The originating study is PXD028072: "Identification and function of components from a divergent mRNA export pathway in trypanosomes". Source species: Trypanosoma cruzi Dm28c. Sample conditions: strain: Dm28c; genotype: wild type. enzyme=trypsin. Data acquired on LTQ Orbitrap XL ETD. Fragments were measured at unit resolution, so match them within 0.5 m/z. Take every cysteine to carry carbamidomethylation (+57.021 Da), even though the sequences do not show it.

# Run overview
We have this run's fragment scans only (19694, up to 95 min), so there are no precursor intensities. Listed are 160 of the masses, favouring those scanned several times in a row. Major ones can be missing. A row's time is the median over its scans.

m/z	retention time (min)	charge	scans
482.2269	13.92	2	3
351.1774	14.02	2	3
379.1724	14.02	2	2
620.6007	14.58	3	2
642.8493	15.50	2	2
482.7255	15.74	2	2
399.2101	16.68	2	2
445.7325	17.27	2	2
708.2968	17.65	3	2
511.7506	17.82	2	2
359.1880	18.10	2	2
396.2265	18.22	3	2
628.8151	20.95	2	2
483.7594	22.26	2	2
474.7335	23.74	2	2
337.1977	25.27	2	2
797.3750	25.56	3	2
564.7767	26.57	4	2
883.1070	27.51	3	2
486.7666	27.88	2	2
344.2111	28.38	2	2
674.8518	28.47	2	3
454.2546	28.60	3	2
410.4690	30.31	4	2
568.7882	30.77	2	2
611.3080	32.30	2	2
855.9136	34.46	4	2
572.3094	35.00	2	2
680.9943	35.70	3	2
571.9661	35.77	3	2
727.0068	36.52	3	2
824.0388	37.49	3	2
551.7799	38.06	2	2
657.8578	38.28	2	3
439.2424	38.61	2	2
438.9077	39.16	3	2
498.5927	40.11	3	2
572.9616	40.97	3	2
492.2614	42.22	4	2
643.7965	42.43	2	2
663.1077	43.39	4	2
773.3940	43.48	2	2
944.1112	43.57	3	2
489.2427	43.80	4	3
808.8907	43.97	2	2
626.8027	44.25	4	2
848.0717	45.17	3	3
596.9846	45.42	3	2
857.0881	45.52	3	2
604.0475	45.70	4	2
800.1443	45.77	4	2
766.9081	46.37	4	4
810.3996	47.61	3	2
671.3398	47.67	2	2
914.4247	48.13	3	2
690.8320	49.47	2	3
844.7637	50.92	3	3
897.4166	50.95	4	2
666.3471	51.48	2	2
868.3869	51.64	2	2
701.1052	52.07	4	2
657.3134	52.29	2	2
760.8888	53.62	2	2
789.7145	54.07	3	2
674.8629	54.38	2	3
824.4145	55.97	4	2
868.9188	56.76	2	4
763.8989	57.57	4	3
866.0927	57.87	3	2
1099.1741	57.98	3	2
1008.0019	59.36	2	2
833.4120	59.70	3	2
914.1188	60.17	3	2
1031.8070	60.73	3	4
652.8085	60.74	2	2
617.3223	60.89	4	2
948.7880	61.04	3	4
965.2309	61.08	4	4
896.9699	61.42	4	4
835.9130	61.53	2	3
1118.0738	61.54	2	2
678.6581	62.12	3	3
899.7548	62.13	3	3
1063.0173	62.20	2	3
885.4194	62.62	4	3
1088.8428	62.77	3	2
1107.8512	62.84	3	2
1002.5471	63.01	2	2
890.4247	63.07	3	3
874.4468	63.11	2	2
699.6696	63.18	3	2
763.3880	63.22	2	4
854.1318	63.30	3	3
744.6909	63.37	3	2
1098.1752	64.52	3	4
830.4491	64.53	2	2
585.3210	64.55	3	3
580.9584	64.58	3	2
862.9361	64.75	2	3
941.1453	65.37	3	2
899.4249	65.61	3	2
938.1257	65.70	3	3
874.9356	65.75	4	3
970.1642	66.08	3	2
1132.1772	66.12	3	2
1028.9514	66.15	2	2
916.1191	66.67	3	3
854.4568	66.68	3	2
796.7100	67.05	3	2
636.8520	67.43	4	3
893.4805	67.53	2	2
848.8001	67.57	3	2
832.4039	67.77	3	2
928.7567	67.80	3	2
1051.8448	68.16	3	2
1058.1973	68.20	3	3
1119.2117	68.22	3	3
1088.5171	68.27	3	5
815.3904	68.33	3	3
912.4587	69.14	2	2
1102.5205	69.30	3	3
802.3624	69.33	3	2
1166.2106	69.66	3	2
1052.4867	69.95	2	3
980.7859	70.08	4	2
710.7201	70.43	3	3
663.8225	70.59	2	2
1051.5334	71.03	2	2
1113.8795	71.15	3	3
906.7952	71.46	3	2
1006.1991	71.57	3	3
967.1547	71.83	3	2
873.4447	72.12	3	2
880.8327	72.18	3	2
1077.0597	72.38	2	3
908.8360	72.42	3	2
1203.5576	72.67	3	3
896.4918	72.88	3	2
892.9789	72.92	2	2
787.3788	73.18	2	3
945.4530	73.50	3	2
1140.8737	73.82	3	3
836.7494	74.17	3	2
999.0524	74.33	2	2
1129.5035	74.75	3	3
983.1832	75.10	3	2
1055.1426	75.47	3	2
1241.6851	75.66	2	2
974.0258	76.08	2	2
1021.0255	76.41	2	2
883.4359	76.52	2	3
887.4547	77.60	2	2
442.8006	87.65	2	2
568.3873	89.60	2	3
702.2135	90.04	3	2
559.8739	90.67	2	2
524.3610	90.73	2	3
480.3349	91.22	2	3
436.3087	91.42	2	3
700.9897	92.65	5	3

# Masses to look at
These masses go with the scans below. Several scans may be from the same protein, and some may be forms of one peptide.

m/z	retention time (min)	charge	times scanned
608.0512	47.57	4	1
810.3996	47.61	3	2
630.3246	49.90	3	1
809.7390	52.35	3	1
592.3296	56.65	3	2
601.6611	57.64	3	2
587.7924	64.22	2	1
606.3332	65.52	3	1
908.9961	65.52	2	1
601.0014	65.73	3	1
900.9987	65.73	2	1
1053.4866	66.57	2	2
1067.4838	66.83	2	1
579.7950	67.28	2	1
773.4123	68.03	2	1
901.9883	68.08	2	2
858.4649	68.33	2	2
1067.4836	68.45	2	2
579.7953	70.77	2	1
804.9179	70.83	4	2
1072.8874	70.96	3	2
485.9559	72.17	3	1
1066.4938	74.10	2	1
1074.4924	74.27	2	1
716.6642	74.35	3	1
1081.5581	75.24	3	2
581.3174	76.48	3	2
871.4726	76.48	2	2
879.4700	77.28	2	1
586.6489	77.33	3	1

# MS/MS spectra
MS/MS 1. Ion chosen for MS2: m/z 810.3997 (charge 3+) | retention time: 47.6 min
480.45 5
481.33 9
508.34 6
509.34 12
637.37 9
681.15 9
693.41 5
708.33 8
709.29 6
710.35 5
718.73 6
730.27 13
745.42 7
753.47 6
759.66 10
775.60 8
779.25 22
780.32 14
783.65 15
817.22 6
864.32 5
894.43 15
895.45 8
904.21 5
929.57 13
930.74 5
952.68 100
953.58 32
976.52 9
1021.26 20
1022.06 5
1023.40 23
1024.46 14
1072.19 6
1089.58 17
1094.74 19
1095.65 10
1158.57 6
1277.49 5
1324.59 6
Peak identities:
  952.68 y17++
  1023.40 y9
  779.25 y7
  1021.26 y18++
  1094.74 y19++
  1089.58 b9-NH3
  894.43 y8
  1024.46 y9 iso1
  730.27 y19+++
  759.66 b13-H2O++
  681.15 y18+++
  637.37 y5
  976.52 b8-NH3
  895.45 y8 iso1
  708.33 y6
  775.60 y14++
  718.73 y13++
  508.34 b4-H2O
  904.21 y16++
Shortlist:
1) QLFHPEQLIS[Formyl]GKEDAANNYAR	0.85
Source protein: Tubulin alpha chain (Q27352)

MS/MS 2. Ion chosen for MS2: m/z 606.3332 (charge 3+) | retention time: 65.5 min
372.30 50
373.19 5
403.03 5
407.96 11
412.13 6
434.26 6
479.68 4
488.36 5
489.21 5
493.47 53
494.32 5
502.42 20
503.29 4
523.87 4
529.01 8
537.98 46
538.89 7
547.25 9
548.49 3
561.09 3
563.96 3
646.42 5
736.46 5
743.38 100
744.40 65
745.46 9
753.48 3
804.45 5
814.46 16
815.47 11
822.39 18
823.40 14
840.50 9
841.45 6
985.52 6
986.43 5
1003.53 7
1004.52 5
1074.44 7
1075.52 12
Peak identities:
  743.38 y7
  493.47 b8-H2O++
  372.30 y7++
  537.98 b9++
  502.42 b8++
  822.39 b7-H2O or y15-H2O++
  814.46 y8
  407.96 y8++
  815.47 y8 iso1
  547.25 y5
  840.50 b7
  529.01 b9-H2O++
  1003.53 b8
  1074.44 b9
  412.13 a3
  434.26 y4
  985.52 b8-H2O
  646.42 y6
  1004.52 b8 iso1
  489.21 y9++
  523.87 y10-H2O++
  753.48 b6
Shortlist:
1) [Acetyl]-IHFVLTSYAPVISAEK	0.80
Source protein: a variant or close relative of Tubulin alpha chain (Q27352), if the peptide is right

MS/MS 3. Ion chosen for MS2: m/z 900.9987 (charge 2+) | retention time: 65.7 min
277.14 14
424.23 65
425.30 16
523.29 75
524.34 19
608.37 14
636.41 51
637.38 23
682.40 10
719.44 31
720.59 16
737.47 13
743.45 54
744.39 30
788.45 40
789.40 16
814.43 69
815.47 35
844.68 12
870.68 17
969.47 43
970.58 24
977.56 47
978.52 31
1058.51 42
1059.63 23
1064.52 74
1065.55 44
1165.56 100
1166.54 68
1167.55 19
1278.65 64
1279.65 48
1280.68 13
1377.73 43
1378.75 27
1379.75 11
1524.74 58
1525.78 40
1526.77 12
Peak identities:
  1165.56 y11
  523.29 b4
  1064.52 y10
  814.43 y8
  1166.54 y11 iso1
  424.23 b3
  1278.65 y12
  1524.74 y14
  743.45 y7
  636.41 b5
  1279.65 y12 iso1
  977.56 y9
  1065.55 y10 iso1
  969.47 b8-H2O
  1377.73 y13
  1058.51 b9
  815.47 y8 iso1
  719.44 b6-H2O
  978.52 y9 iso1
  744.39 y7 iso1
  1378.75 y13 iso1
  970.58 b8-H2O iso1
  1059.63 b9 iso1
  637.38 b5 iso1
  524.34 b4 iso1
  720.59 b6-H2O iso1
  425.30 b3 iso1
  277.14 b2
  608.37 a5
  737.47 b6
Shortlist:
1) [Delta:H(2)C(2)]-IHFVLTSYAPVISAEK	0.85
Source protein: a variant or close relative of Tubulin alpha chain (Q27352)

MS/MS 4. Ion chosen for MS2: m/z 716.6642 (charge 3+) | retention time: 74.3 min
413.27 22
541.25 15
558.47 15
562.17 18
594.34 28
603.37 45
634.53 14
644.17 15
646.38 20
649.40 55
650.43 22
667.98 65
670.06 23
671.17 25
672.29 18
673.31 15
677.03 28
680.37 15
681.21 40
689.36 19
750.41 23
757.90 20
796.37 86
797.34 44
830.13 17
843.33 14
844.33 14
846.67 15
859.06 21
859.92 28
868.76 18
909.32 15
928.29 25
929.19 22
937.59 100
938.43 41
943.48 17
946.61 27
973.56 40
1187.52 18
Peak identities:
  937.59 b17++
  796.37 y8
  667.98 b12-H2O++
  649.40 y7
  603.37 b11++
  797.34 y8 iso1
  594.34 b11-H2O++
  677.03 b12++
  946.61 y18++
  750.41 b13++
  413.27 b4
  650.43 y7 iso1
  868.76 y16++
  1187.52 b11-H2O
  562.17 y6
  943.48 y9
  843.33 b8
Shortlist:
1) [Acetyl]-TIGVEDDAFNTFFSETGAGK	0.35
Source protein: Tubulin alpha chain (Q27352), if the peptide is right

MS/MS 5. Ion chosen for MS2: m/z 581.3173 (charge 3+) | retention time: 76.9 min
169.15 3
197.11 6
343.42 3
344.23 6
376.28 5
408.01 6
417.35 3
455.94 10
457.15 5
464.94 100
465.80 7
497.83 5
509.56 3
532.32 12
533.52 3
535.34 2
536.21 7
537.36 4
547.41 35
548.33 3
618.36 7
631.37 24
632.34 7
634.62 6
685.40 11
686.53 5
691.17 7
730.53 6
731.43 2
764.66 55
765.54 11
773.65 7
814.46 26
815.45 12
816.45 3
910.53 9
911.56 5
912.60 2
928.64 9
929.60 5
Peak identities:
  464.94 y8++
  764.66 y13-H2O++
  547.41 b10-H2O++
  814.46 b7
  631.37 y5
  532.32 y4
  815.45 b7 iso1
  685.40 b6
  455.94 y8-H2O++
  910.53 y8-H2O
  928.64 y8
  773.65 y13++
  632.34 y5 iso1
  730.53 y6
  197.11 b2
  344.23 b3
  929.60 y8 iso1
  686.53 b6 iso1
  497.83 b9-H2O++
  417.35 y3
  169.15 a2
  731.43 y6 iso1
Shortlist:
1) [Delta:H(2)C(2)]-AVFLDLEPTVVDEIR	0.90
Source protein: Tubulin alpha chain (Q27352)

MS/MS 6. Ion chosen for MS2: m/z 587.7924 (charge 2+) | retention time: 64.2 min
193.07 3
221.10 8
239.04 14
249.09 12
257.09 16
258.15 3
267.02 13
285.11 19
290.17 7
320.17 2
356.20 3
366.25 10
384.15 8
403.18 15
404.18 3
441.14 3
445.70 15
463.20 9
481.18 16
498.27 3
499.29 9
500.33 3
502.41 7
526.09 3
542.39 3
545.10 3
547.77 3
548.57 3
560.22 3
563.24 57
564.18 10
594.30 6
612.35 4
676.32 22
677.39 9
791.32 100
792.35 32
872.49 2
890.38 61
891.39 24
Peak identities:
  791.32 y6
  890.38 y7
  563.24 y4
  792.35 y6 iso1
  891.39 y7 iso1
  676.32 y5
  285.11 b2
  257.09 a2
  481.18 b4-H2O
  445.70 y7++
  403.18 y3
  267.02 b2-H2O
  564.18 y4 iso1
  366.25 b3-H2O
  677.39 y5 iso1
  499.29 b4
  384.15 b3
  290.17 y2
  502.41 y8++
  594.30 b5-H2O
  612.35 b5
  404.18 y3 iso1
  500.33 b4 iso1
  356.20 a3
  872.49 y7-H2O
Shortlist:
1) [Acetyl]-EIVDLCLDR	0.75
Source protein: Tubulin alpha chain (Q27352), if the peptide is right

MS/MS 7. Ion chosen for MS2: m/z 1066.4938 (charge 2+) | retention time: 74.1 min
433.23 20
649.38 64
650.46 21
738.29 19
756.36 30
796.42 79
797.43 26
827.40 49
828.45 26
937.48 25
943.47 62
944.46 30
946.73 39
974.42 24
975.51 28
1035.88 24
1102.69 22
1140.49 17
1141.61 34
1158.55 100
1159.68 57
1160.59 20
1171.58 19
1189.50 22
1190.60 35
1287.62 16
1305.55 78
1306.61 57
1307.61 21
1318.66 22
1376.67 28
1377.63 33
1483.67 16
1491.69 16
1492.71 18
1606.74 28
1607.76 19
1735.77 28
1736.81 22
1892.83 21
Peak identities:
  1158.55 y11
  796.42 y8
  1305.55 y12
  649.38 y7
  943.47 y9
  1306.61 y12 iso1
  1159.68 y11 iso1
  827.40 b8
  946.73 y18++
  944.46 y9 iso1
  756.36 b7
  1376.67 y13
  1735.77 y16
  1606.74 y15
  797.43 y8 iso1
  828.45 b8 iso1
  937.48 y18-H2O++
  974.42 b9
  1318.66 b12-H2O
  1189.50 b11
  1736.81 y16 iso1
  650.46 y7 iso1
  433.23 y5
  738.29 b7-H2O
  1171.58 b11-H2O
  1607.76 y15 iso1
  1140.49 y11-H2O
  1483.67 b13
  1287.62 y12-H2O
  1491.69 y14
Shortlist:
1) [Delta:H(2)C(2)]-TIGVEDDAFNTFFSETGAGK	0.75
Source protein: Tubulin alpha chain (Q27352), if the peptide is right

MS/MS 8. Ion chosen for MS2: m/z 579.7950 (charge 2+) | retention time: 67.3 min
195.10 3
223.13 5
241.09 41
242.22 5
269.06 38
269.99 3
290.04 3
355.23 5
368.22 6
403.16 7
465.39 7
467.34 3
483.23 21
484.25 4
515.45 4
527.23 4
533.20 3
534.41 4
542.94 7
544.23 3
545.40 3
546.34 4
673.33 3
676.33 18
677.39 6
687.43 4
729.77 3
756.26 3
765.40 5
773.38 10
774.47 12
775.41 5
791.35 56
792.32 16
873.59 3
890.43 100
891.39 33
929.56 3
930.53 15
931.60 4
Peak identities:
  890.43 y7
  791.35 y6
  241.09 a2
  269.06 b2
  891.39 y7 iso1
  483.23 b4
  676.33 y5
  792.32 y6 iso1
  774.47 y6-NH3
  773.38 y6-H2O
  403.16 y3
  368.22 b3
  677.39 y5 iso1
  775.41 y6-NH3 iso1
  484.25 b4 iso1
  290.04 y2
  756.26 b6
Shortlist:
1) [Delta:H(2)C(2)]-EIVDLCLDR	0.85
Source protein: Tubulin alpha chain (Q27352)

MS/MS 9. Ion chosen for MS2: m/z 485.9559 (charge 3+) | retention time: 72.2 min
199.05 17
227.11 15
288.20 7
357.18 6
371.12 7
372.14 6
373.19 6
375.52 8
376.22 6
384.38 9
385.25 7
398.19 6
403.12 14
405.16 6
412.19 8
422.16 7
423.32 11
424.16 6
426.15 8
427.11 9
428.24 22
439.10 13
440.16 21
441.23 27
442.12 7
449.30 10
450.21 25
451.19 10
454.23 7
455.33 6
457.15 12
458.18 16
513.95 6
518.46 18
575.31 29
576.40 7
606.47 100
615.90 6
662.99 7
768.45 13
Peak identities:
  606.47 y12-H2O++
  575.31 y5
  441.23 b9++
  518.46 b11-H2O++
  199.05 a2
  227.11 b2
  403.12 y3
  768.45 b8
  457.15 y4-NH3
  412.19 b4
  576.40 y5 iso1
  371.12 y7-H2O++
Shortlist:
1) LIGQVVSALTAS[Formyl]LR	0.70
2) LIGQVVSALT[Formyl]ASLR	0.15
Source protein: Tubulin alpha chain (Q27352)

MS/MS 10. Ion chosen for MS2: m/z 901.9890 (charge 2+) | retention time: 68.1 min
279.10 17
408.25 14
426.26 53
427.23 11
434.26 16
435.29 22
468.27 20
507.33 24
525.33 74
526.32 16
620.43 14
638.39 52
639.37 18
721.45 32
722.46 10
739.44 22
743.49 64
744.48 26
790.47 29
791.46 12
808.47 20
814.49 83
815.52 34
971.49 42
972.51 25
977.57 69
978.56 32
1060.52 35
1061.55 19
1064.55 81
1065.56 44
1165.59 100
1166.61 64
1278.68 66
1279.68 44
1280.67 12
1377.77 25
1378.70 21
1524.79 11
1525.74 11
Against scan 3, the neutral mass is about 1.98 Da heavier. Recurring here: scan 3's y7, y8, y9, y10, y11, y12, y13 and y14.
Peak identities:
  1165.59 y11
  814.49 y8
  1064.55 y10
  525.33 b4
  977.57 y9
  1278.68 y12
  743.49 y7
  1166.61 y11 iso1
  426.26 b3
  638.39 b5
  1279.68 y12 iso1
  1065.56 y10 iso1
  971.49 b8-H2O
  1060.52 b9
  815.52 y8 iso1
  721.45 b6-H2O
  978.56 y9 iso1
  744.48 y7 iso1
  972.51 b8-H2O iso1
  1377.77 y13
  507.33 b4-H2O
  739.44 b6
  1378.70 y13 iso1
  808.47 b7-H2O
  1061.55 b9 iso1
  639.37 b5 iso1
  279.10 b2
  526.32 b4 iso1
  434.26 y4
  620.43 b5-H2O
  408.25 b3-H2O
  1524.79 y14
  1525.74 y14 iso1
  427.23 b3 iso1
  722.46 b6-H2O iso1
Shortlist:
1) [Formyl]-IHFVLTSYAPVISAEK	0.80
Source protein: a variant or close relative of Tubulin alpha chain (Q27352), if the peptide is right

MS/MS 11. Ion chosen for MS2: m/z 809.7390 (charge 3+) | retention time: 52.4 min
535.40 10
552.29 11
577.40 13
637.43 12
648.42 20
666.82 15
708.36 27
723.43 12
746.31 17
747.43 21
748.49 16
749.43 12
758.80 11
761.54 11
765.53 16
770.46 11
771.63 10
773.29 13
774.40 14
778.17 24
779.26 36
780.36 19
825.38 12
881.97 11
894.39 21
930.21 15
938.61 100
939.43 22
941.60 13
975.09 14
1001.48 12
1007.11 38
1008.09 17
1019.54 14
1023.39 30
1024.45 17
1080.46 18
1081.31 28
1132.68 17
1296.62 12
Against scan 1, this peptide measures about 1.98 Da lighter. The peaks in common include scan 1's y5, y6, y7, y8 and y9.
Peak identities:
  938.61 y17++
  1007.11 y18++
  779.26 y7
  1023.39 y9
  708.36 y6
  894.39 y8
  648.42 y12++
  780.36 y7 iso1
  1080.46 y19++
  1132.68 b9
  1024.45 y9 iso1
  1019.54 b8
  637.43 y5
  825.38 y15++ or b14++
  552.29 b4
  761.54 y14++
Shortlist:
1) [Delta:H(2)C(2)]-QLFHPEQLISGKEDAANNYAR	0.75
Source protein: Tubulin alpha chain (Q27352), if the peptide is right

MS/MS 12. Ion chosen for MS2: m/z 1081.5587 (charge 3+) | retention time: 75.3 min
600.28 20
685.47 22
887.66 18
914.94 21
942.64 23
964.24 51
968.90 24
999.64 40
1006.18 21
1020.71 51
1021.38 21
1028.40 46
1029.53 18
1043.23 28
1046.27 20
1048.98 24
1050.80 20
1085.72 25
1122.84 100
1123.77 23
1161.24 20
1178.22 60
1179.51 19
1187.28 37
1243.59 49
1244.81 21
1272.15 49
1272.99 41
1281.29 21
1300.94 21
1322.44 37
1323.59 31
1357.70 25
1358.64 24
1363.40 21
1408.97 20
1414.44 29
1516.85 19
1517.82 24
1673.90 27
Peak identities:
  1122.84 y23++
  964.24 y20++
  1020.71 y21++
  1272.15 y26++
  1243.59 y13
  1028.40 y10
  999.64 b9
  1322.44 y27++
  1357.70 y15
  1085.72 y11
  1358.64 y15 iso1
  1300.94 b27++ or y14
  914.94 y19++
  600.28 b5
  1516.85 y30++
  1029.53 y10 iso1
Shortlist:
1) [Delta:H(2)C(2)]-LADNCTGLQGFLVYHAVGGGTGSGLGALLLER	0.40
Source protein: Tubulin alpha chain (Q27352), if the peptide is right

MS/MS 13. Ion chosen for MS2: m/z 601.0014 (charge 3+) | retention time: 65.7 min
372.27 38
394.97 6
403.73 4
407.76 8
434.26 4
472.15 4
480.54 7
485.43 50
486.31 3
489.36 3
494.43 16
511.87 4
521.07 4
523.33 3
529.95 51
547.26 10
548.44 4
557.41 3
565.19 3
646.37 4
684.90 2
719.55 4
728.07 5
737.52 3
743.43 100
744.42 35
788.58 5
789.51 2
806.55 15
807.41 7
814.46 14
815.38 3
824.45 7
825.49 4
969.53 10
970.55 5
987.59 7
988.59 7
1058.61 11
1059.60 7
The same neutral mass as scan 3, at another charge and at about the same time. Shared peaks include scan 3's b4, b6, b9, y7 and y8.
Peak identities:
  743.43 y7
  529.95 b9++
  485.43 b8-H2O++
  372.27 y7++
  744.42 y7 iso1
  494.43 b8++
  806.55 b7-H2O
  814.46 y8
  1058.61 b9
  547.26 y5
  969.53 b8-H2O
  407.76 y8++
  824.45 b7
  987.59 b8
  807.41 b7-H2O iso1
  1059.60 b9 iso1
  728.07 b13++
  970.55 b8-H2O iso1
  825.49 b7 iso1
  646.37 y6
  434.26 y4
  548.44 y5 iso1
  815.38 y8 iso1
  489.36 y9++
  523.33 b4
  737.52 b6
Shortlist:
1) [Delta:H(2)C(2)]-IHFVLTSYAPVISAEK	0.80
Source protein: a variant or close relative of Tubulin alpha chain (Q27352), if the peptide is right

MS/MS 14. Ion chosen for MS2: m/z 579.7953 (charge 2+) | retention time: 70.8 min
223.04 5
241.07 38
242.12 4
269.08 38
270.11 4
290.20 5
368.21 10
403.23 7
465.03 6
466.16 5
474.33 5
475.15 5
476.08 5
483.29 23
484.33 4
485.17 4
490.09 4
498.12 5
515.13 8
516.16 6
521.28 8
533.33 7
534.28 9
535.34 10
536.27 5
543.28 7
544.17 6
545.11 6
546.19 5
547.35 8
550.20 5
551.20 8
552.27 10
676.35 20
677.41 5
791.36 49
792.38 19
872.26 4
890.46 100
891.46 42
Same precursor as scan 8, but 3 min later. The peaks in common include scan 8's b2, b3, b4, y2, y3, y5, y6 and y7.
Peak identities:
  890.46 y7
  791.36 y6
  891.46 y7 iso1
  269.08 b2
  241.07 a2
  483.29 b4
  676.35 y5
  792.38 y6 iso1
  368.21 b3
  403.23 y3
  677.41 y5 iso1
  290.20 y2
  484.33 b4 iso1
Shortlist:
1) [Delta:H(2)C(2)]-EIVDLCLDR	0.80
Source protein: Tubulin alpha chain (Q27352), if the peptide is right

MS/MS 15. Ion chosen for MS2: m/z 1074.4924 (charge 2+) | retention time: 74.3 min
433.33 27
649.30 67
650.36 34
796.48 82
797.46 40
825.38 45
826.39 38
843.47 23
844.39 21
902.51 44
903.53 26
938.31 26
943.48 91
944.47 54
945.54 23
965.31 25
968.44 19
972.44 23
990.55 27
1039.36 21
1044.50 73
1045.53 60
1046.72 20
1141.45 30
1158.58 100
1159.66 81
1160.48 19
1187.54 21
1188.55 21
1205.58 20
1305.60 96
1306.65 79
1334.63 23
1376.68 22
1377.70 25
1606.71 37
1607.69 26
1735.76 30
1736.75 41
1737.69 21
Peak identities:
  1158.58 y11
  1305.60 y12
  943.48 y9
  796.48 y8
  1159.66 y11 iso1
  1306.65 y12 iso1
  1044.50 y10
  649.30 y7
  1045.53 y10 iso1
  944.47 y9 iso1
  825.38 b8-H2O
  797.46 y8 iso1
  1606.71 y15
  650.36 y7 iso1
  1735.76 y16
  1141.45 y11-NH3
  990.55 b9
  433.33 y5
  1607.69 y15 iso1
  843.47 b8
  972.44 b9-H2O
  1334.63 b12-H2O
  1376.68 y13
  1188.55 b11-NH3
  1187.54 b11-H2O
  1205.58 b11
Shortlist:
1) [Acetyl]-TIGVEDDAFNTFFSETGAGK	0.25
Source protein: Tubulin alpha chain (Q27352), if the peptide is right

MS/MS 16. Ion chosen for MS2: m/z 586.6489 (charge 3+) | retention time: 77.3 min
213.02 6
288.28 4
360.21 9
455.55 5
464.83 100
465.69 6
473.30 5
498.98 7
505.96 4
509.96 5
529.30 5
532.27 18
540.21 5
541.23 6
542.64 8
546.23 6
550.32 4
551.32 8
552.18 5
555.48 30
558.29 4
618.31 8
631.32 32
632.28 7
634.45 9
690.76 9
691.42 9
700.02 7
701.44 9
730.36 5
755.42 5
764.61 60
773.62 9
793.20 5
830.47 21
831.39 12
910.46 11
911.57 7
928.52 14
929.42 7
Relative to scan 5, the neutral mass is about 15.99 Da heavier. Recurring here: that scan's y4, y5, y6, y8, y8++ and y13++. Shifted by that mass: scan 5's b2 to 213.02, b3 to 360.21, b6 to 701.44, b7 to 830.47.
Peak identities:
  464.83 y8++
  764.61 y13-H2O++
  631.32 y5
  555.48 b10-H2O++
  830.47 b7
  532.27 y4
  928.52 y8
  910.46 y8-H2O
  701.44 b6
  360.21 b3
  773.62 y13++
  634.45 y11-H2O++
  700.02 y12++
  929.42 y8 iso1
  632.28 y5 iso1
  911.57 y8-H2O iso1
  213.02 b2
  730.36 y6
  473.30 b4
  529.30 y9++
  505.96 b9-H2O++
  288.28 y2
Shortlist:
1) [Acetyl]-AVFLDLEPTVVDEIR	0.85
Source protein: Tubulin alpha chain (Q27352)

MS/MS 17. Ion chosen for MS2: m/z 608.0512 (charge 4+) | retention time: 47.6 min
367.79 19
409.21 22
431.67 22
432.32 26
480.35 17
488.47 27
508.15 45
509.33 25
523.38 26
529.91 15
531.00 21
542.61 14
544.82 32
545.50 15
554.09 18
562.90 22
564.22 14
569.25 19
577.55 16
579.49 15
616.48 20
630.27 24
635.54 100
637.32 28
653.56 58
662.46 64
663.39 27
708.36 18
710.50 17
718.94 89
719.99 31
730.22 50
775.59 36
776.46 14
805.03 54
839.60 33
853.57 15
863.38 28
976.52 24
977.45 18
The same neutral mass as scan 1, in a different charge state and at about the same time. Shared peaks include that scan's y5, y6, y13++, y14++ and y19+++.
Peak identities:
  635.54 y17+++
  718.94 y13++
  662.46 y12++
  730.22 y19+++
  775.59 y14++
  839.60 y15++
  637.32 y5
  863.38 b7-NH3
  523.38 y4
  976.52 b8-NH3
  409.21 y3
  554.09 b9++ or y15-H2O+++
  708.36 y6
  977.45 b8-NH3 iso1
Shortlist:
1) QLFHPEQLIS[Formyl]GKEDAANNYAR	0.80
Source protein: Tubulin alpha chain (Q27352), if the peptide is right

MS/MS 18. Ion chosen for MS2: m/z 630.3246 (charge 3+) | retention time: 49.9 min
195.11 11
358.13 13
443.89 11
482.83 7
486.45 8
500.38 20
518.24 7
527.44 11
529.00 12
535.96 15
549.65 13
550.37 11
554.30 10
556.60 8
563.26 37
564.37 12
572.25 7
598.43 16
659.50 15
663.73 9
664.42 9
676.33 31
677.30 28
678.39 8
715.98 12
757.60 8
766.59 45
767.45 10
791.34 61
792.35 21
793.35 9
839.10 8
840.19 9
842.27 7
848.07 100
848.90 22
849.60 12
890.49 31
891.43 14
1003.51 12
Compared with scan 8, the neutral mass is about 730.38 Da heavier. The peaks in common include scan 8's y5, y6 and y7.
Peak identities:
  848.07 y14++
  791.34 y6
  766.59 y13++
  563.26 y4
  676.33 y5
  890.49 y7
  792.35 y6 iso1
  500.38 b9++
  598.43 b11-H2O++
  659.50 y11++
  891.43 y7 iso1
  549.65 b10++
  358.13 b3
  715.98 y12++
  1003.51 y8
  564.37 y4 iso1
  195.11 b2
  443.89 b8++
  554.30 b5-H2O
  663.73 b12++
  839.10 y14-H2O++
  572.25 b5
Shortlist:
1) GHYTIGKEIVDLCLDR	0.99
Source protein: Tubulin alpha chain (Q27352)

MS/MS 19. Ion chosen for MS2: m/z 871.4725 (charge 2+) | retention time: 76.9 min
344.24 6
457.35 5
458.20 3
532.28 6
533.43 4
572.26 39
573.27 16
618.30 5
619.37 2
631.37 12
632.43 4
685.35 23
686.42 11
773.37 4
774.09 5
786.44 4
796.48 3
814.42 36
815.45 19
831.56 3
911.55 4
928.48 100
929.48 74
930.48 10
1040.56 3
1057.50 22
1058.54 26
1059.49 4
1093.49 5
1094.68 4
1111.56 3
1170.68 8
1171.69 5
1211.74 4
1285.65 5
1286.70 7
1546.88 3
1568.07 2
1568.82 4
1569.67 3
The same neutral mass as scan 5, in a different charge state and at about the same time. The peaks in common include that scan's b3, b6, b7, y4, y5, y8 and y13++.
Peak identities:
  928.48 y8
  929.48 y8 iso1
  572.26 b5
  814.42 b7
  685.35 b6
  1057.50 y9
  815.45 b7 iso1
  573.27 b5 iso1
  631.37 y5
  686.42 b6 iso1
  1170.68 y10
  344.24 b3
  532.28 y4
  457.35 b4
  1171.69 y10 iso1
  1093.49 b10-H2O
  1285.65 y11
  632.43 y5 iso1
  786.44 a7
  773.37 y13++
  1040.56 y9-NH3
  831.56 y7
  796.48 b7-H2O
  1111.56 b10
Shortlist:
1) [Delta:H(2)C(2)]-AVFLDLEPTVVDEIR	0.90
Source protein: Tubulin alpha chain (Q27352)

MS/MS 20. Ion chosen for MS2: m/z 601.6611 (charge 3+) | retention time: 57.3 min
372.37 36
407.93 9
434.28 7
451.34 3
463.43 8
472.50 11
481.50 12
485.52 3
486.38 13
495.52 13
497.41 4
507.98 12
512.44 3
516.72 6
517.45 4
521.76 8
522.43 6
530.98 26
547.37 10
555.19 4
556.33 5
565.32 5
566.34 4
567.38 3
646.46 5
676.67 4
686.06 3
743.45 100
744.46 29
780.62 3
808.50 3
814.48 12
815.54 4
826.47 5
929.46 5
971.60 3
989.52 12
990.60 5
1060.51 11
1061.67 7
Peak identities:
  743.45 y7
  372.37 y7++
  744.46 y7 iso1
  530.98 b9++
  486.38 b8-H2O++
  495.52 b8++
  989.52 b8
  814.48 y8
  1060.51 b9
  547.37 y5
  407.93 y8++
  521.76 b9-H2O++
  434.28 y4
  1061.67 b9 iso1
  646.46 y6
  990.60 b8 iso1
  826.47 b7
  497.41 b4
  815.54 y8 iso1
  971.60 b8-H2O
  808.50 b7-H2O
Shortlist:
1) IHFVLTS[Formyl]YAPVISAEK	0.15
2) [Formyl]-IHFVLTSYAPVISAEK	0.15
3) IHFVLT[Formyl]SYAPVISAEK	0.10
Source protein: a variant or close relative of Tubulin alpha chain (Q27352), if the peptide is right

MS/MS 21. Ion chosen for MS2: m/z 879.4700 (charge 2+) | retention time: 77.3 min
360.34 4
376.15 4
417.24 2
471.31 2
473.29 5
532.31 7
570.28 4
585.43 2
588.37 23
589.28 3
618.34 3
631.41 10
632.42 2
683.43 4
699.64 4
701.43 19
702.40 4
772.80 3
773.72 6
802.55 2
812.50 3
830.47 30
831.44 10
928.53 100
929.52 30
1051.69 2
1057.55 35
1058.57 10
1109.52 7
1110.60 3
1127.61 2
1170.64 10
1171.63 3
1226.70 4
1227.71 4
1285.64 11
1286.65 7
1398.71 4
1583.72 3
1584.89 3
The same neutral mass as scan 16, in a different charge state and at about the same time. Shared peaks include that scan's b3, b4, b6, b7, y4, y5 and y8.
Peak identities:
  928.53 y8
  1057.55 y9
  929.52 y8 iso1
  830.47 b7
  588.37 b5
  701.43 b6
  1285.64 y11
  631.41 y5
  1170.64 y10
  1058.57 y9 iso1
  831.44 y7
  1109.52 b10-H2O
  1286.65 y11 iso1
  532.31 y4
  473.29 b4
  570.28 b5-H2O
  360.34 b3
  702.40 b6 iso1
  683.43 b6-H2O
  1398.71 y12
  1226.70 b11
  1171.63 y10 iso1
  812.50 b7-H2O
  1583.72 b14
  589.28 b5 iso1
  1110.60 b10-H2O iso1
  417.24 y3
  802.55 a7
  632.42 y5 iso1
  1127.61 b10
Shortlist:
1) [Acetyl]-AVFLDLEPTVVDEIR	0.85
Source protein: Tubulin alpha chain (Q27352)

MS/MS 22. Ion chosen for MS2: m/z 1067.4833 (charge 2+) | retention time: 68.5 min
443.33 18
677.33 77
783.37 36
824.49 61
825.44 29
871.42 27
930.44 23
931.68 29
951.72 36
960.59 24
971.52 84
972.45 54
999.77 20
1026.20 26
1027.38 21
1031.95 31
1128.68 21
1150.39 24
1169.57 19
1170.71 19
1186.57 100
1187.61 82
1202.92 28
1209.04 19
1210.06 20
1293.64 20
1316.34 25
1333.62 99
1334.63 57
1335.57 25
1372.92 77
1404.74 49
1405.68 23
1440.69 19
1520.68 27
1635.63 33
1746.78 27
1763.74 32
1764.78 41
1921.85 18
Peak identities:
  1186.57 y11
  1333.62 y12
  971.52 y9
  1187.61 y11 iso1
  677.33 y7
  824.49 y8
  1334.63 y12 iso1
  972.45 y9 iso1
  1404.74 y13
  1764.78 y16 iso1
  783.37 b8-H2O
  1763.74 y16
  825.44 y8 iso1
  1746.78 y16-NH3
  960.59 y18++
  1405.68 y13 iso1
  930.44 b9-H2O
  1293.64 b12-NH3
  1169.57 y11-NH3
  1440.69 b13-NH3
Shortlist:
1) TIGVEDDAFNTFFS[Formyl]ETGAGK	0.20
2) TIGVEDDAFNTFFSET[Formyl]GAGK	0.15
Source protein: Tubulin alpha chain (Q27352), if the peptide is right

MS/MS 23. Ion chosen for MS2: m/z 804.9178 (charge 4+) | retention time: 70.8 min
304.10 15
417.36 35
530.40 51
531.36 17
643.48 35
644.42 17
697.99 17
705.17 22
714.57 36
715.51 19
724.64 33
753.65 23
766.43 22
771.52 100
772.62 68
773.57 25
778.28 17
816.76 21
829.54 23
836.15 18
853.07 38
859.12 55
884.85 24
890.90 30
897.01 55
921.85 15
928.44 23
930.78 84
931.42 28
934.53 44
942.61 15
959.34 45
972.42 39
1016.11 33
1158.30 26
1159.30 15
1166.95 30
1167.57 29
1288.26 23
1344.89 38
Peak identities:
  771.52 y7
  930.78 b17++
  530.40 y4
  959.34 b18++
  714.57 y6
  643.48 y5
  417.36 y3
  1016.11 b20++
  1166.95 b24++
  1158.30 b24-H2O++
  829.54 y25+++
  715.51 y6 iso1
  531.36 y4 iso1
  644.42 y5 iso1
  304.10 y2
Shortlist:
1) LADNCTGLQGFLVYHAVGGGTGSGLGALLLER	0.90
Source protein: Tubulin alpha chain (Q27352)

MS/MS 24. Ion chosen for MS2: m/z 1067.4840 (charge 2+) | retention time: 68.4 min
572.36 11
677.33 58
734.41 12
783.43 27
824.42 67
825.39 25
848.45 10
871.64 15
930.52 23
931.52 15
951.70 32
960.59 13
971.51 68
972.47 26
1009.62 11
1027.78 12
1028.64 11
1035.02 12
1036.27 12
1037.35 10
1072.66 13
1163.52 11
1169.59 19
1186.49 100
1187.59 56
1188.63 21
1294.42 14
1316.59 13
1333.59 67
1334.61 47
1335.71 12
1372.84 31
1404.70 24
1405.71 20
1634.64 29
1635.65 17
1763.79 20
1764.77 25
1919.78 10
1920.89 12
Peak identities:
  1186.49 y11
  971.51 y9
  824.42 y8
  1333.59 y12
  677.33 y7
  1187.59 y11 iso1
  1334.61 y12 iso1
  951.70 y18-H2O++
  1634.64 y15
  783.43 b8-H2O
  972.47 y9 iso1
  1764.77 y16 iso1
  825.39 y8 iso1
  1404.70 y13
  930.52 b9-H2O
  1405.71 y13 iso1
  1763.79 y16
  1169.59 y11-NH3
  1635.65 y15 iso1
  931.52 b9-H2O iso1
  960.59 y18++
  1316.59 y12-NH3
  1072.66 y10
  1920.89 y18 iso1
  1163.52 b11
  572.36 y6-H2O
  1919.78 y18
Shortlist:
1) TIGVEDDAFNTFFSET[Formyl]GAGK	0.45
2) TIGVEDDAFNTFFS[Formyl]ETGAGK	0.35
Source protein: Tubulin alpha chain (Q27352), if the peptide is right

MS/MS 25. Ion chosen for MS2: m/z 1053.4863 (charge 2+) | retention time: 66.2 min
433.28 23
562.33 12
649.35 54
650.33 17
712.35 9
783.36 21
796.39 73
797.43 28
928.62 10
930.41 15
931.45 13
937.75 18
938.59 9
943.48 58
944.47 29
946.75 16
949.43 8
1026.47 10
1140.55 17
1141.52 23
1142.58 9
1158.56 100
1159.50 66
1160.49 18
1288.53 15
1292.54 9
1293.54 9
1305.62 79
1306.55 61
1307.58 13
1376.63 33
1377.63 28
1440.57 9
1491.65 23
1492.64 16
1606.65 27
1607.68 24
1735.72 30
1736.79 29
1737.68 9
Peak identities:
  1158.56 y11
  1305.62 y12
  796.39 y8
  1159.50 y11 iso1
  1306.55 y12 iso1
  943.48 y9
  649.35 y7
  1376.63 y13
  1735.72 y16
  1736.79 y16 iso1
  944.47 y9 iso1
  797.43 y8 iso1
  1377.63 y13 iso1
  1606.65 y15
  1607.68 y15 iso1
  433.28 y5
  1141.52 y11-NH3
  1491.65 y14
  783.36 b8-H2O
  650.33 y7 iso1
  1140.55 y11-H2O
  1492.64 y14 iso1
  946.75 y18++
  930.41 b9-H2O
  1288.53 y12-NH3
  562.33 y6
  1026.47 y10-H2O
  712.35 b7-H2O
  1292.54 b12-H2O
  1142.58 y11-NH3 iso1
  1440.57 b13-NH3
Shortlist:
1) TIGVEDDAFNTFFSETGAGK	0.99
Source protein: Tubulin alpha chain (Q27352)

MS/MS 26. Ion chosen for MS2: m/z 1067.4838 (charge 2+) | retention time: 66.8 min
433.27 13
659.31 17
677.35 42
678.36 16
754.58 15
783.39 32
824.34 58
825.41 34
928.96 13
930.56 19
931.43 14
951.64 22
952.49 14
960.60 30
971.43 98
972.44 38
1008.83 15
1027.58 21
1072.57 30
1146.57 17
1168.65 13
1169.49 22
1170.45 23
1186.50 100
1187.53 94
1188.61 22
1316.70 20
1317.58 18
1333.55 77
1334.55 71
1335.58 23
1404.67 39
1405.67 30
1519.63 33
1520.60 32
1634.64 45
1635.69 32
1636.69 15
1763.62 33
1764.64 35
Compared with scan 25, this peptide measures about 27.99 Da heavier. The peaks in common include that scan's y5. Shifted by that mass: that scan's y7 to 677.35, y8 to 824.34, y9 to 971.43, y11 to 1186.50, y12 to 1333.55.
Peak identities:
  1186.50 y11
  971.43 y9
  1187.53 y11 iso1
  1333.55 y12
  1334.55 y12 iso1
  824.34 y8
  1634.64 y15
  677.35 y7
  1404.67 y13
  972.44 y9 iso1
  1764.64 y16 iso1
  825.41 y8 iso1
  1763.62 y16
  1519.63 y14
  1520.60 y14 iso1
  783.39 b8-H2O
  1635.69 y15 iso1
  1405.67 y13 iso1
  960.60 y18++
  1072.57 y10
  1169.49 y11-NH3
  951.64 y18-H2O++
  1146.57 b11-NH3
  659.31 y7-H2O
  678.36 y7 iso1
  433.27 y5
Shortlist:
1) TIGVEDDAFNTFFS[Formyl]ETGAGK	0.80
2) TIGVEDDAFNTFFSET[Formyl]GAGK	0.05
Source protein: Tubulin alpha chain (Q27352)

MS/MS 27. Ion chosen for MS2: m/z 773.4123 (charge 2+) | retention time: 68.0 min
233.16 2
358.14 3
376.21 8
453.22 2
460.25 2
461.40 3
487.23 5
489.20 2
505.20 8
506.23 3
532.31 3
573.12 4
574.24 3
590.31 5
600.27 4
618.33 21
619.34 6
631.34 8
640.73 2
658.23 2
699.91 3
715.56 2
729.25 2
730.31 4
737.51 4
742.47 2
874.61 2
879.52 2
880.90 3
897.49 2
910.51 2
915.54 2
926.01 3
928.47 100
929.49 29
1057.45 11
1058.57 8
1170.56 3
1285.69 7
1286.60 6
Compared with scan 5, the neutral mass is about 196.12 Da lighter. Shared peaks include scan 5's y4, y5, y6 and y8. Shifted by that mass: that scan's b6 to 489.20 (b4 here), b7 to 618.33 (b5 here).
Peak identities:
  928.47 y8
  929.49 y8 iso1
  618.33 b5
  1057.45 y9
  1058.57 y9 iso1
  631.34 y5
  376.21 b3
  1285.69 y11
  1286.60 y11 iso1
  619.34 b5 iso1
  590.31 a5
  730.31 y6
  600.27 b5-H2O
  358.14 b3-H2O
  532.31 y4
  699.91 y12++
  1170.56 y10
  461.40 a4
  489.20 b4
  233.16 a2
  915.54 b8
  910.51 y8-H2O
  897.49 b8-H2O
Shortlist:
1) FLDLEPTVVDEIR	0.99
Source protein: Tubulin alpha chain (Q27352)

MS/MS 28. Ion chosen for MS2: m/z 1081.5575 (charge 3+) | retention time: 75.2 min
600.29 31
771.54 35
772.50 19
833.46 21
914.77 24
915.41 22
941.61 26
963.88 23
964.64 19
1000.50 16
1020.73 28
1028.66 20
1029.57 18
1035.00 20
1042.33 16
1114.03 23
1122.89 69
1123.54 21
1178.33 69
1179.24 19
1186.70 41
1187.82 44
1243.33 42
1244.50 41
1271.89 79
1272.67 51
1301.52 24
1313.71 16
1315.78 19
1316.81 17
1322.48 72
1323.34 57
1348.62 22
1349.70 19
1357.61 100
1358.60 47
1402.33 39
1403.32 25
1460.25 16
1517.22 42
Peak identities:
  1357.61 b28++ or y15
  1271.89 y26++
  1322.48 y27++
  1122.89 y23++
  1517.22 y30++
  1243.33 y25++
  1186.70 y12
  1402.33 y28++
  771.54 y7
  600.29 b5
  1020.73 y21++
  941.61 y9
  914.77 y19++
  1028.66 y10
  772.50 y7 iso1
  1313.71 y27-NH3++ or y27-H2O++
  1000.50 b19++
Shortlist:
1) [Delta:H(2)C(2)]-LADNCTGLQGFLVYHAVGGGTGSGLGALLLER	0.35
Source protein: Tubulin alpha chain (Q27352), if the peptide is right

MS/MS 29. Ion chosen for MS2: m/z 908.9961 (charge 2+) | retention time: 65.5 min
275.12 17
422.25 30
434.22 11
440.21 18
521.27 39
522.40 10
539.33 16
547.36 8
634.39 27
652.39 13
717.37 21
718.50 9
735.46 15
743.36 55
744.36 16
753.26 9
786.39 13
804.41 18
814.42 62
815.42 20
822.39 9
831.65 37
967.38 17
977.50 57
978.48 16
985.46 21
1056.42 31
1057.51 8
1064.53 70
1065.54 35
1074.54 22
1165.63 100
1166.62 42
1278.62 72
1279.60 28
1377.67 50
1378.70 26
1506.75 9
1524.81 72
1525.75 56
Relative to scan 3, this peptide measures about 15.99 Da heavier. The peaks in common include scan 3's y7, y8, y9, y10, y11, y12, y13 and y14. Moved by the same mass: that scan's b3 to 440.21, b4 to 539.33, b5 to 652.39, b6 to 753.26, b9 to 1074.54.
Peak identities:
  1165.63 y11
  1524.81 y14
  1278.62 y12
  1064.53 y10
  814.42 y8
  977.50 y9
  1525.75 y14 iso1
  743.36 y7
  1377.67 y13
  1166.62 y11 iso1
  521.27 b4-H2O
  831.65 y15++
  1065.54 y10 iso1
  422.25 b3-H2O
  1279.60 y12 iso1
  634.39 b5-H2O
  1378.70 y13 iso1
  1074.54 b9
  985.46 b8-H2O
  815.42 y8 iso1
  440.21 b3
  275.12 b2-H2O
  978.48 y9 iso1
  744.36 y7 iso1
  539.33 b4
  735.46 b6-H2O
  652.39 b5
  434.22 y4
  522.40 b4-H2O iso1
  822.39 b7-H2O
  753.26 b6
  1506.75 y14-H2O
  547.36 y5
Shortlist:
1) [Acetyl]-IHFVLTSYAPVISAEK	0.80
Source protein: a variant or close relative of Tubulin alpha chain (Q27352), if the peptide is right

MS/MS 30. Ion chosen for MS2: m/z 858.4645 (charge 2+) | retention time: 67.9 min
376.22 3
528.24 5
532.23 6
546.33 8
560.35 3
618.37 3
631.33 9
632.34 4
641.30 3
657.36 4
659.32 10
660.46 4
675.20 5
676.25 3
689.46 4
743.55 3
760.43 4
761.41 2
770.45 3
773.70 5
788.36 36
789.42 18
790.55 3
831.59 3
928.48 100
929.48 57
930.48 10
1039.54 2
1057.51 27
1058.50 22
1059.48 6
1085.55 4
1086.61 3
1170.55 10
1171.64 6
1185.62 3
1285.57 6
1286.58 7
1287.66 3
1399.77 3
Against scan 5, the neutral mass is about 26.02 Da lighter. Recurring here: scan 5's y4, y5 and y8. Moved by the same mass: scan 5's b6 to 659.32, b7 to 788.36.
Peak identities:
  928.48 y8
  929.48 y8 iso1
  788.36 b7
  1057.51 y9
  1058.50 y9 iso1
  789.42 b7 iso1
  659.32 b6
  1170.55 y10
  631.33 y5
  546.33 b5
  1286.58 y11 iso1
  1285.57 y11
  1171.64 y10 iso1
  532.23 y4
  528.24 b5-H2O
  632.34 y5 iso1
  660.46 b6 iso1
  760.43 a7
  1085.55 b10
  770.45 b7-H2O
  641.30 b6-H2O
  1086.61 b10 iso1
  1039.54 y9-H2O
Shortlist:
1) AVFLDLEPTVVDEIR	0.99
Source protein: Tubulin alpha chain (Q27352)

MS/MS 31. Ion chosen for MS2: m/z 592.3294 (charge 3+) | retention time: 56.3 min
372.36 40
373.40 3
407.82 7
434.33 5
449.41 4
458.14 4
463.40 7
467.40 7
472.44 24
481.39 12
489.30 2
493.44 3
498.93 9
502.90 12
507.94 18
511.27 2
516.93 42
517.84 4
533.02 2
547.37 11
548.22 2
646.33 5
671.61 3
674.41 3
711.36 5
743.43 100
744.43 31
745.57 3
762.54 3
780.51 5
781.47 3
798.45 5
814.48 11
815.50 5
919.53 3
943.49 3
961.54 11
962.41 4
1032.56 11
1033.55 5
Relative to scan 3, this peptide measures about 26.02 Da lighter. The peaks in common include scan 3's y7 and y8. Moved by the same mass: that scan's b6 to 711.36, b9 to 1032.56.
Peak identities:
  743.43 y7
  516.93 b9++
  372.36 y7++
  744.43 y7 iso1
  472.44 b8-H2O++
  507.94 b9-H2O++
  481.39 b8++
  814.48 y8
  961.54 b8
  1032.56 b9
  547.37 y5
  407.82 y8++
  780.51 b7-H2O
  1033.55 b9 iso1
  798.45 b7
  646.33 y6
  711.36 b6
  815.50 y8 iso1
  434.33 y4
  962.41 b8 iso1
  671.61 b12++
  943.49 b8-H2O
  781.47 b7-H2O iso1
  548.22 y5 iso1
  533.02 y10++
  489.30 y9++
Shortlist:
1) IHFVLTSYAPVISAEK	0.99
Source protein: a variant or close relative of Tubulin alpha chain (Q27352)

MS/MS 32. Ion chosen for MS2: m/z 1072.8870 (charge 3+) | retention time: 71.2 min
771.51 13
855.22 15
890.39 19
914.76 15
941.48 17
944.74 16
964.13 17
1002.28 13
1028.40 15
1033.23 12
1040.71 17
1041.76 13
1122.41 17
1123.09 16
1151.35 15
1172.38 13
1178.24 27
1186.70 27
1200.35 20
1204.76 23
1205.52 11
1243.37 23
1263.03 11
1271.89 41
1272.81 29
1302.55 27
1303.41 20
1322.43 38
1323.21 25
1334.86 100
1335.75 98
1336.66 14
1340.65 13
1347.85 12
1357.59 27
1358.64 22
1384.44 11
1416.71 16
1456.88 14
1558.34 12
Peak identities:
  1271.89 y26++
  1322.43 y27++
  1357.59 y15
  1186.70 y12 or y24++
  1358.64 y15 iso1
  964.13 y20++
  1122.41 y23++
  941.48 y9
  1028.40 y10
  914.76 y19++
  771.51 y7
  1340.65 y15-NH3
Shortlist:
1) LADNCTGLQGFLVYHAVGGGTGSGLGALLLER	0.90
Source protein: Tubulin alpha chain (Q27352)

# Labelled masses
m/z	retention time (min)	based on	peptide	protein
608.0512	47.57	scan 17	QLFHPEQLIS[Formyl]GKEDAANNYAR (uncertain)	Tubulin alpha chain (Q27352), if the peptide is right
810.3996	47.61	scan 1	QLFHPEQLIS[Formyl]GKEDAANNYAR	Tubulin alpha chain (Q27352)
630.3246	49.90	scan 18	GHYTIGKEIVDLCLDR	Tubulin alpha chain (Q27352)
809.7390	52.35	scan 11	[Delta:H(2)C(2)]-QLFHPEQLISGKEDAANNYAR (uncertain)	Tubulin alpha chain (Q27352), if the peptide is right
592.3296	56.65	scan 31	IHFVLTSYAPVISAEK	a variant or close relative of Tubulin alpha chain (Q27352)
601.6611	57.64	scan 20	IHFVLTS[Formyl]YAPVISAEK (only a guess)	a variant or close relative of Tubulin alpha chain (Q27352), if the peptide is right
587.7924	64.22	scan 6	[Acetyl]-EIVDLCLDR (uncertain)	Tubulin alpha chain (Q27352), if the peptide is right
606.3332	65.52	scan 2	[Acetyl]-IHFVLTSYAPVISAEK (uncertain)	a variant or close relative of Tubulin alpha chain (Q27352), if the peptide is right
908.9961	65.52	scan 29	[Acetyl]-IHFVLTSYAPVISAEK (uncertain)	a variant or close relative of Tubulin alpha chain (Q27352), if the peptide is right
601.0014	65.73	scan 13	[Delta:H(2)C(2)]-IHFVLTSYAPVISAEK (uncertain)	a variant or close relative of Tubulin alpha chain (Q27352), if the peptide is right
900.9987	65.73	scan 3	[Delta:H(2)C(2)]-IHFVLTSYAPVISAEK	a variant or close relative of Tubulin alpha chain (Q27352)
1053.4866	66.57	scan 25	TIGVEDDAFNTFFSETGAGK	Tubulin alpha chain (Q27352)
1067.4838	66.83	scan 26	TIGVEDDAFNTFFS[Formyl]ETGAGK (site uncertain)	Tubulin alpha chain (Q27352)
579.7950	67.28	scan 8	[Delta:H(2)C(2)]-EIVDLCLDR	Tubulin alpha chain (Q27352)
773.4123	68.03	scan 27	FLDLEPTVVDEIR	Tubulin alpha chain (Q27352)
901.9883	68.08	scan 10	[Formyl]-IHFVLTSYAPVISAEK (uncertain)	a variant or close relative of Tubulin alpha chain (Q27352), if the peptide is right
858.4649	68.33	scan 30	AVFLDLEPTVVDEIR	Tubulin alpha chain (Q27352)
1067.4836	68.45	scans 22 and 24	TIGVEDDAFNTFFSET[Formyl]GAGK (only a guess)	Tubulin alpha chain (Q27352), if the peptide is right
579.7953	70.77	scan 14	[Delta:H(2)C(2)]-EIVDLCLDR (uncertain)	Tubulin alpha chain (Q27352), if the peptide is right
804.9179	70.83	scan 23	LADNCTGLQGFLVYHAVGGGTGSGLGALLLER	Tubulin alpha chain (Q27352)
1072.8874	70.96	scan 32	LADNCTGLQGFLVYHAVGGGTGSGLGALLLER	Tubulin alpha chain (Q27352)
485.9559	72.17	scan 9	LIGQVVSALTAS[Formyl]LR (site uncertain)	Tubulin alpha chain (Q27352)
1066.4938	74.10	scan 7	[Delta:H(2)C(2)]-TIGVEDDAFNTFFSETGAGK (uncertain)	Tubulin alpha chain (Q27352), if the peptide is right
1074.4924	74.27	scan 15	[Acetyl]-TIGVEDDAFNTFFSETGAGK (only a guess)	Tubulin alpha chain (Q27352), if the peptide is right
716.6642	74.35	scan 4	[Acetyl]-TIGVEDDAFNTFFSETGAGK (only a guess)	Tubulin alpha chain (Q27352), if the peptide is right
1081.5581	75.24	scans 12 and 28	[Delta:H(2)C(2)]-LADNCTGLQGFLVYHAVGGGTGSGLGALLLER (only a guess)	Tubulin alpha chain (Q27352), if the peptide is right
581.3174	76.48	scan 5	[Delta:H(2)C(2)]-AVFLDLEPTVVDEIR	Tubulin alpha chain (Q27352)
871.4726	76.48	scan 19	[Delta:H(2)C(2)]-AVFLDLEPTVVDEIR	Tubulin alpha chain (Q27352)
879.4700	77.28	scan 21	[Acetyl]-AVFLDLEPTVVDEIR	Tubulin alpha chain (Q27352)
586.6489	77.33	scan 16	[Acetyl]-AVFLDLEPTVVDEIR	Tubulin alpha chain (Q27352)

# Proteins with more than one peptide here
- Scans 1, 3, 5, 8, 9, 16, 18, 19, 21, 23, 25, 26, 27, 30, 31 and 32: 9 peptides of Tubulin alpha chain (Q27352) or of its close relatives. Scans 2, 4, 6, 7, 10, 11, 12, 13, 14, 15, 17, 20, 22, 24, 28 and 29 may belong here too.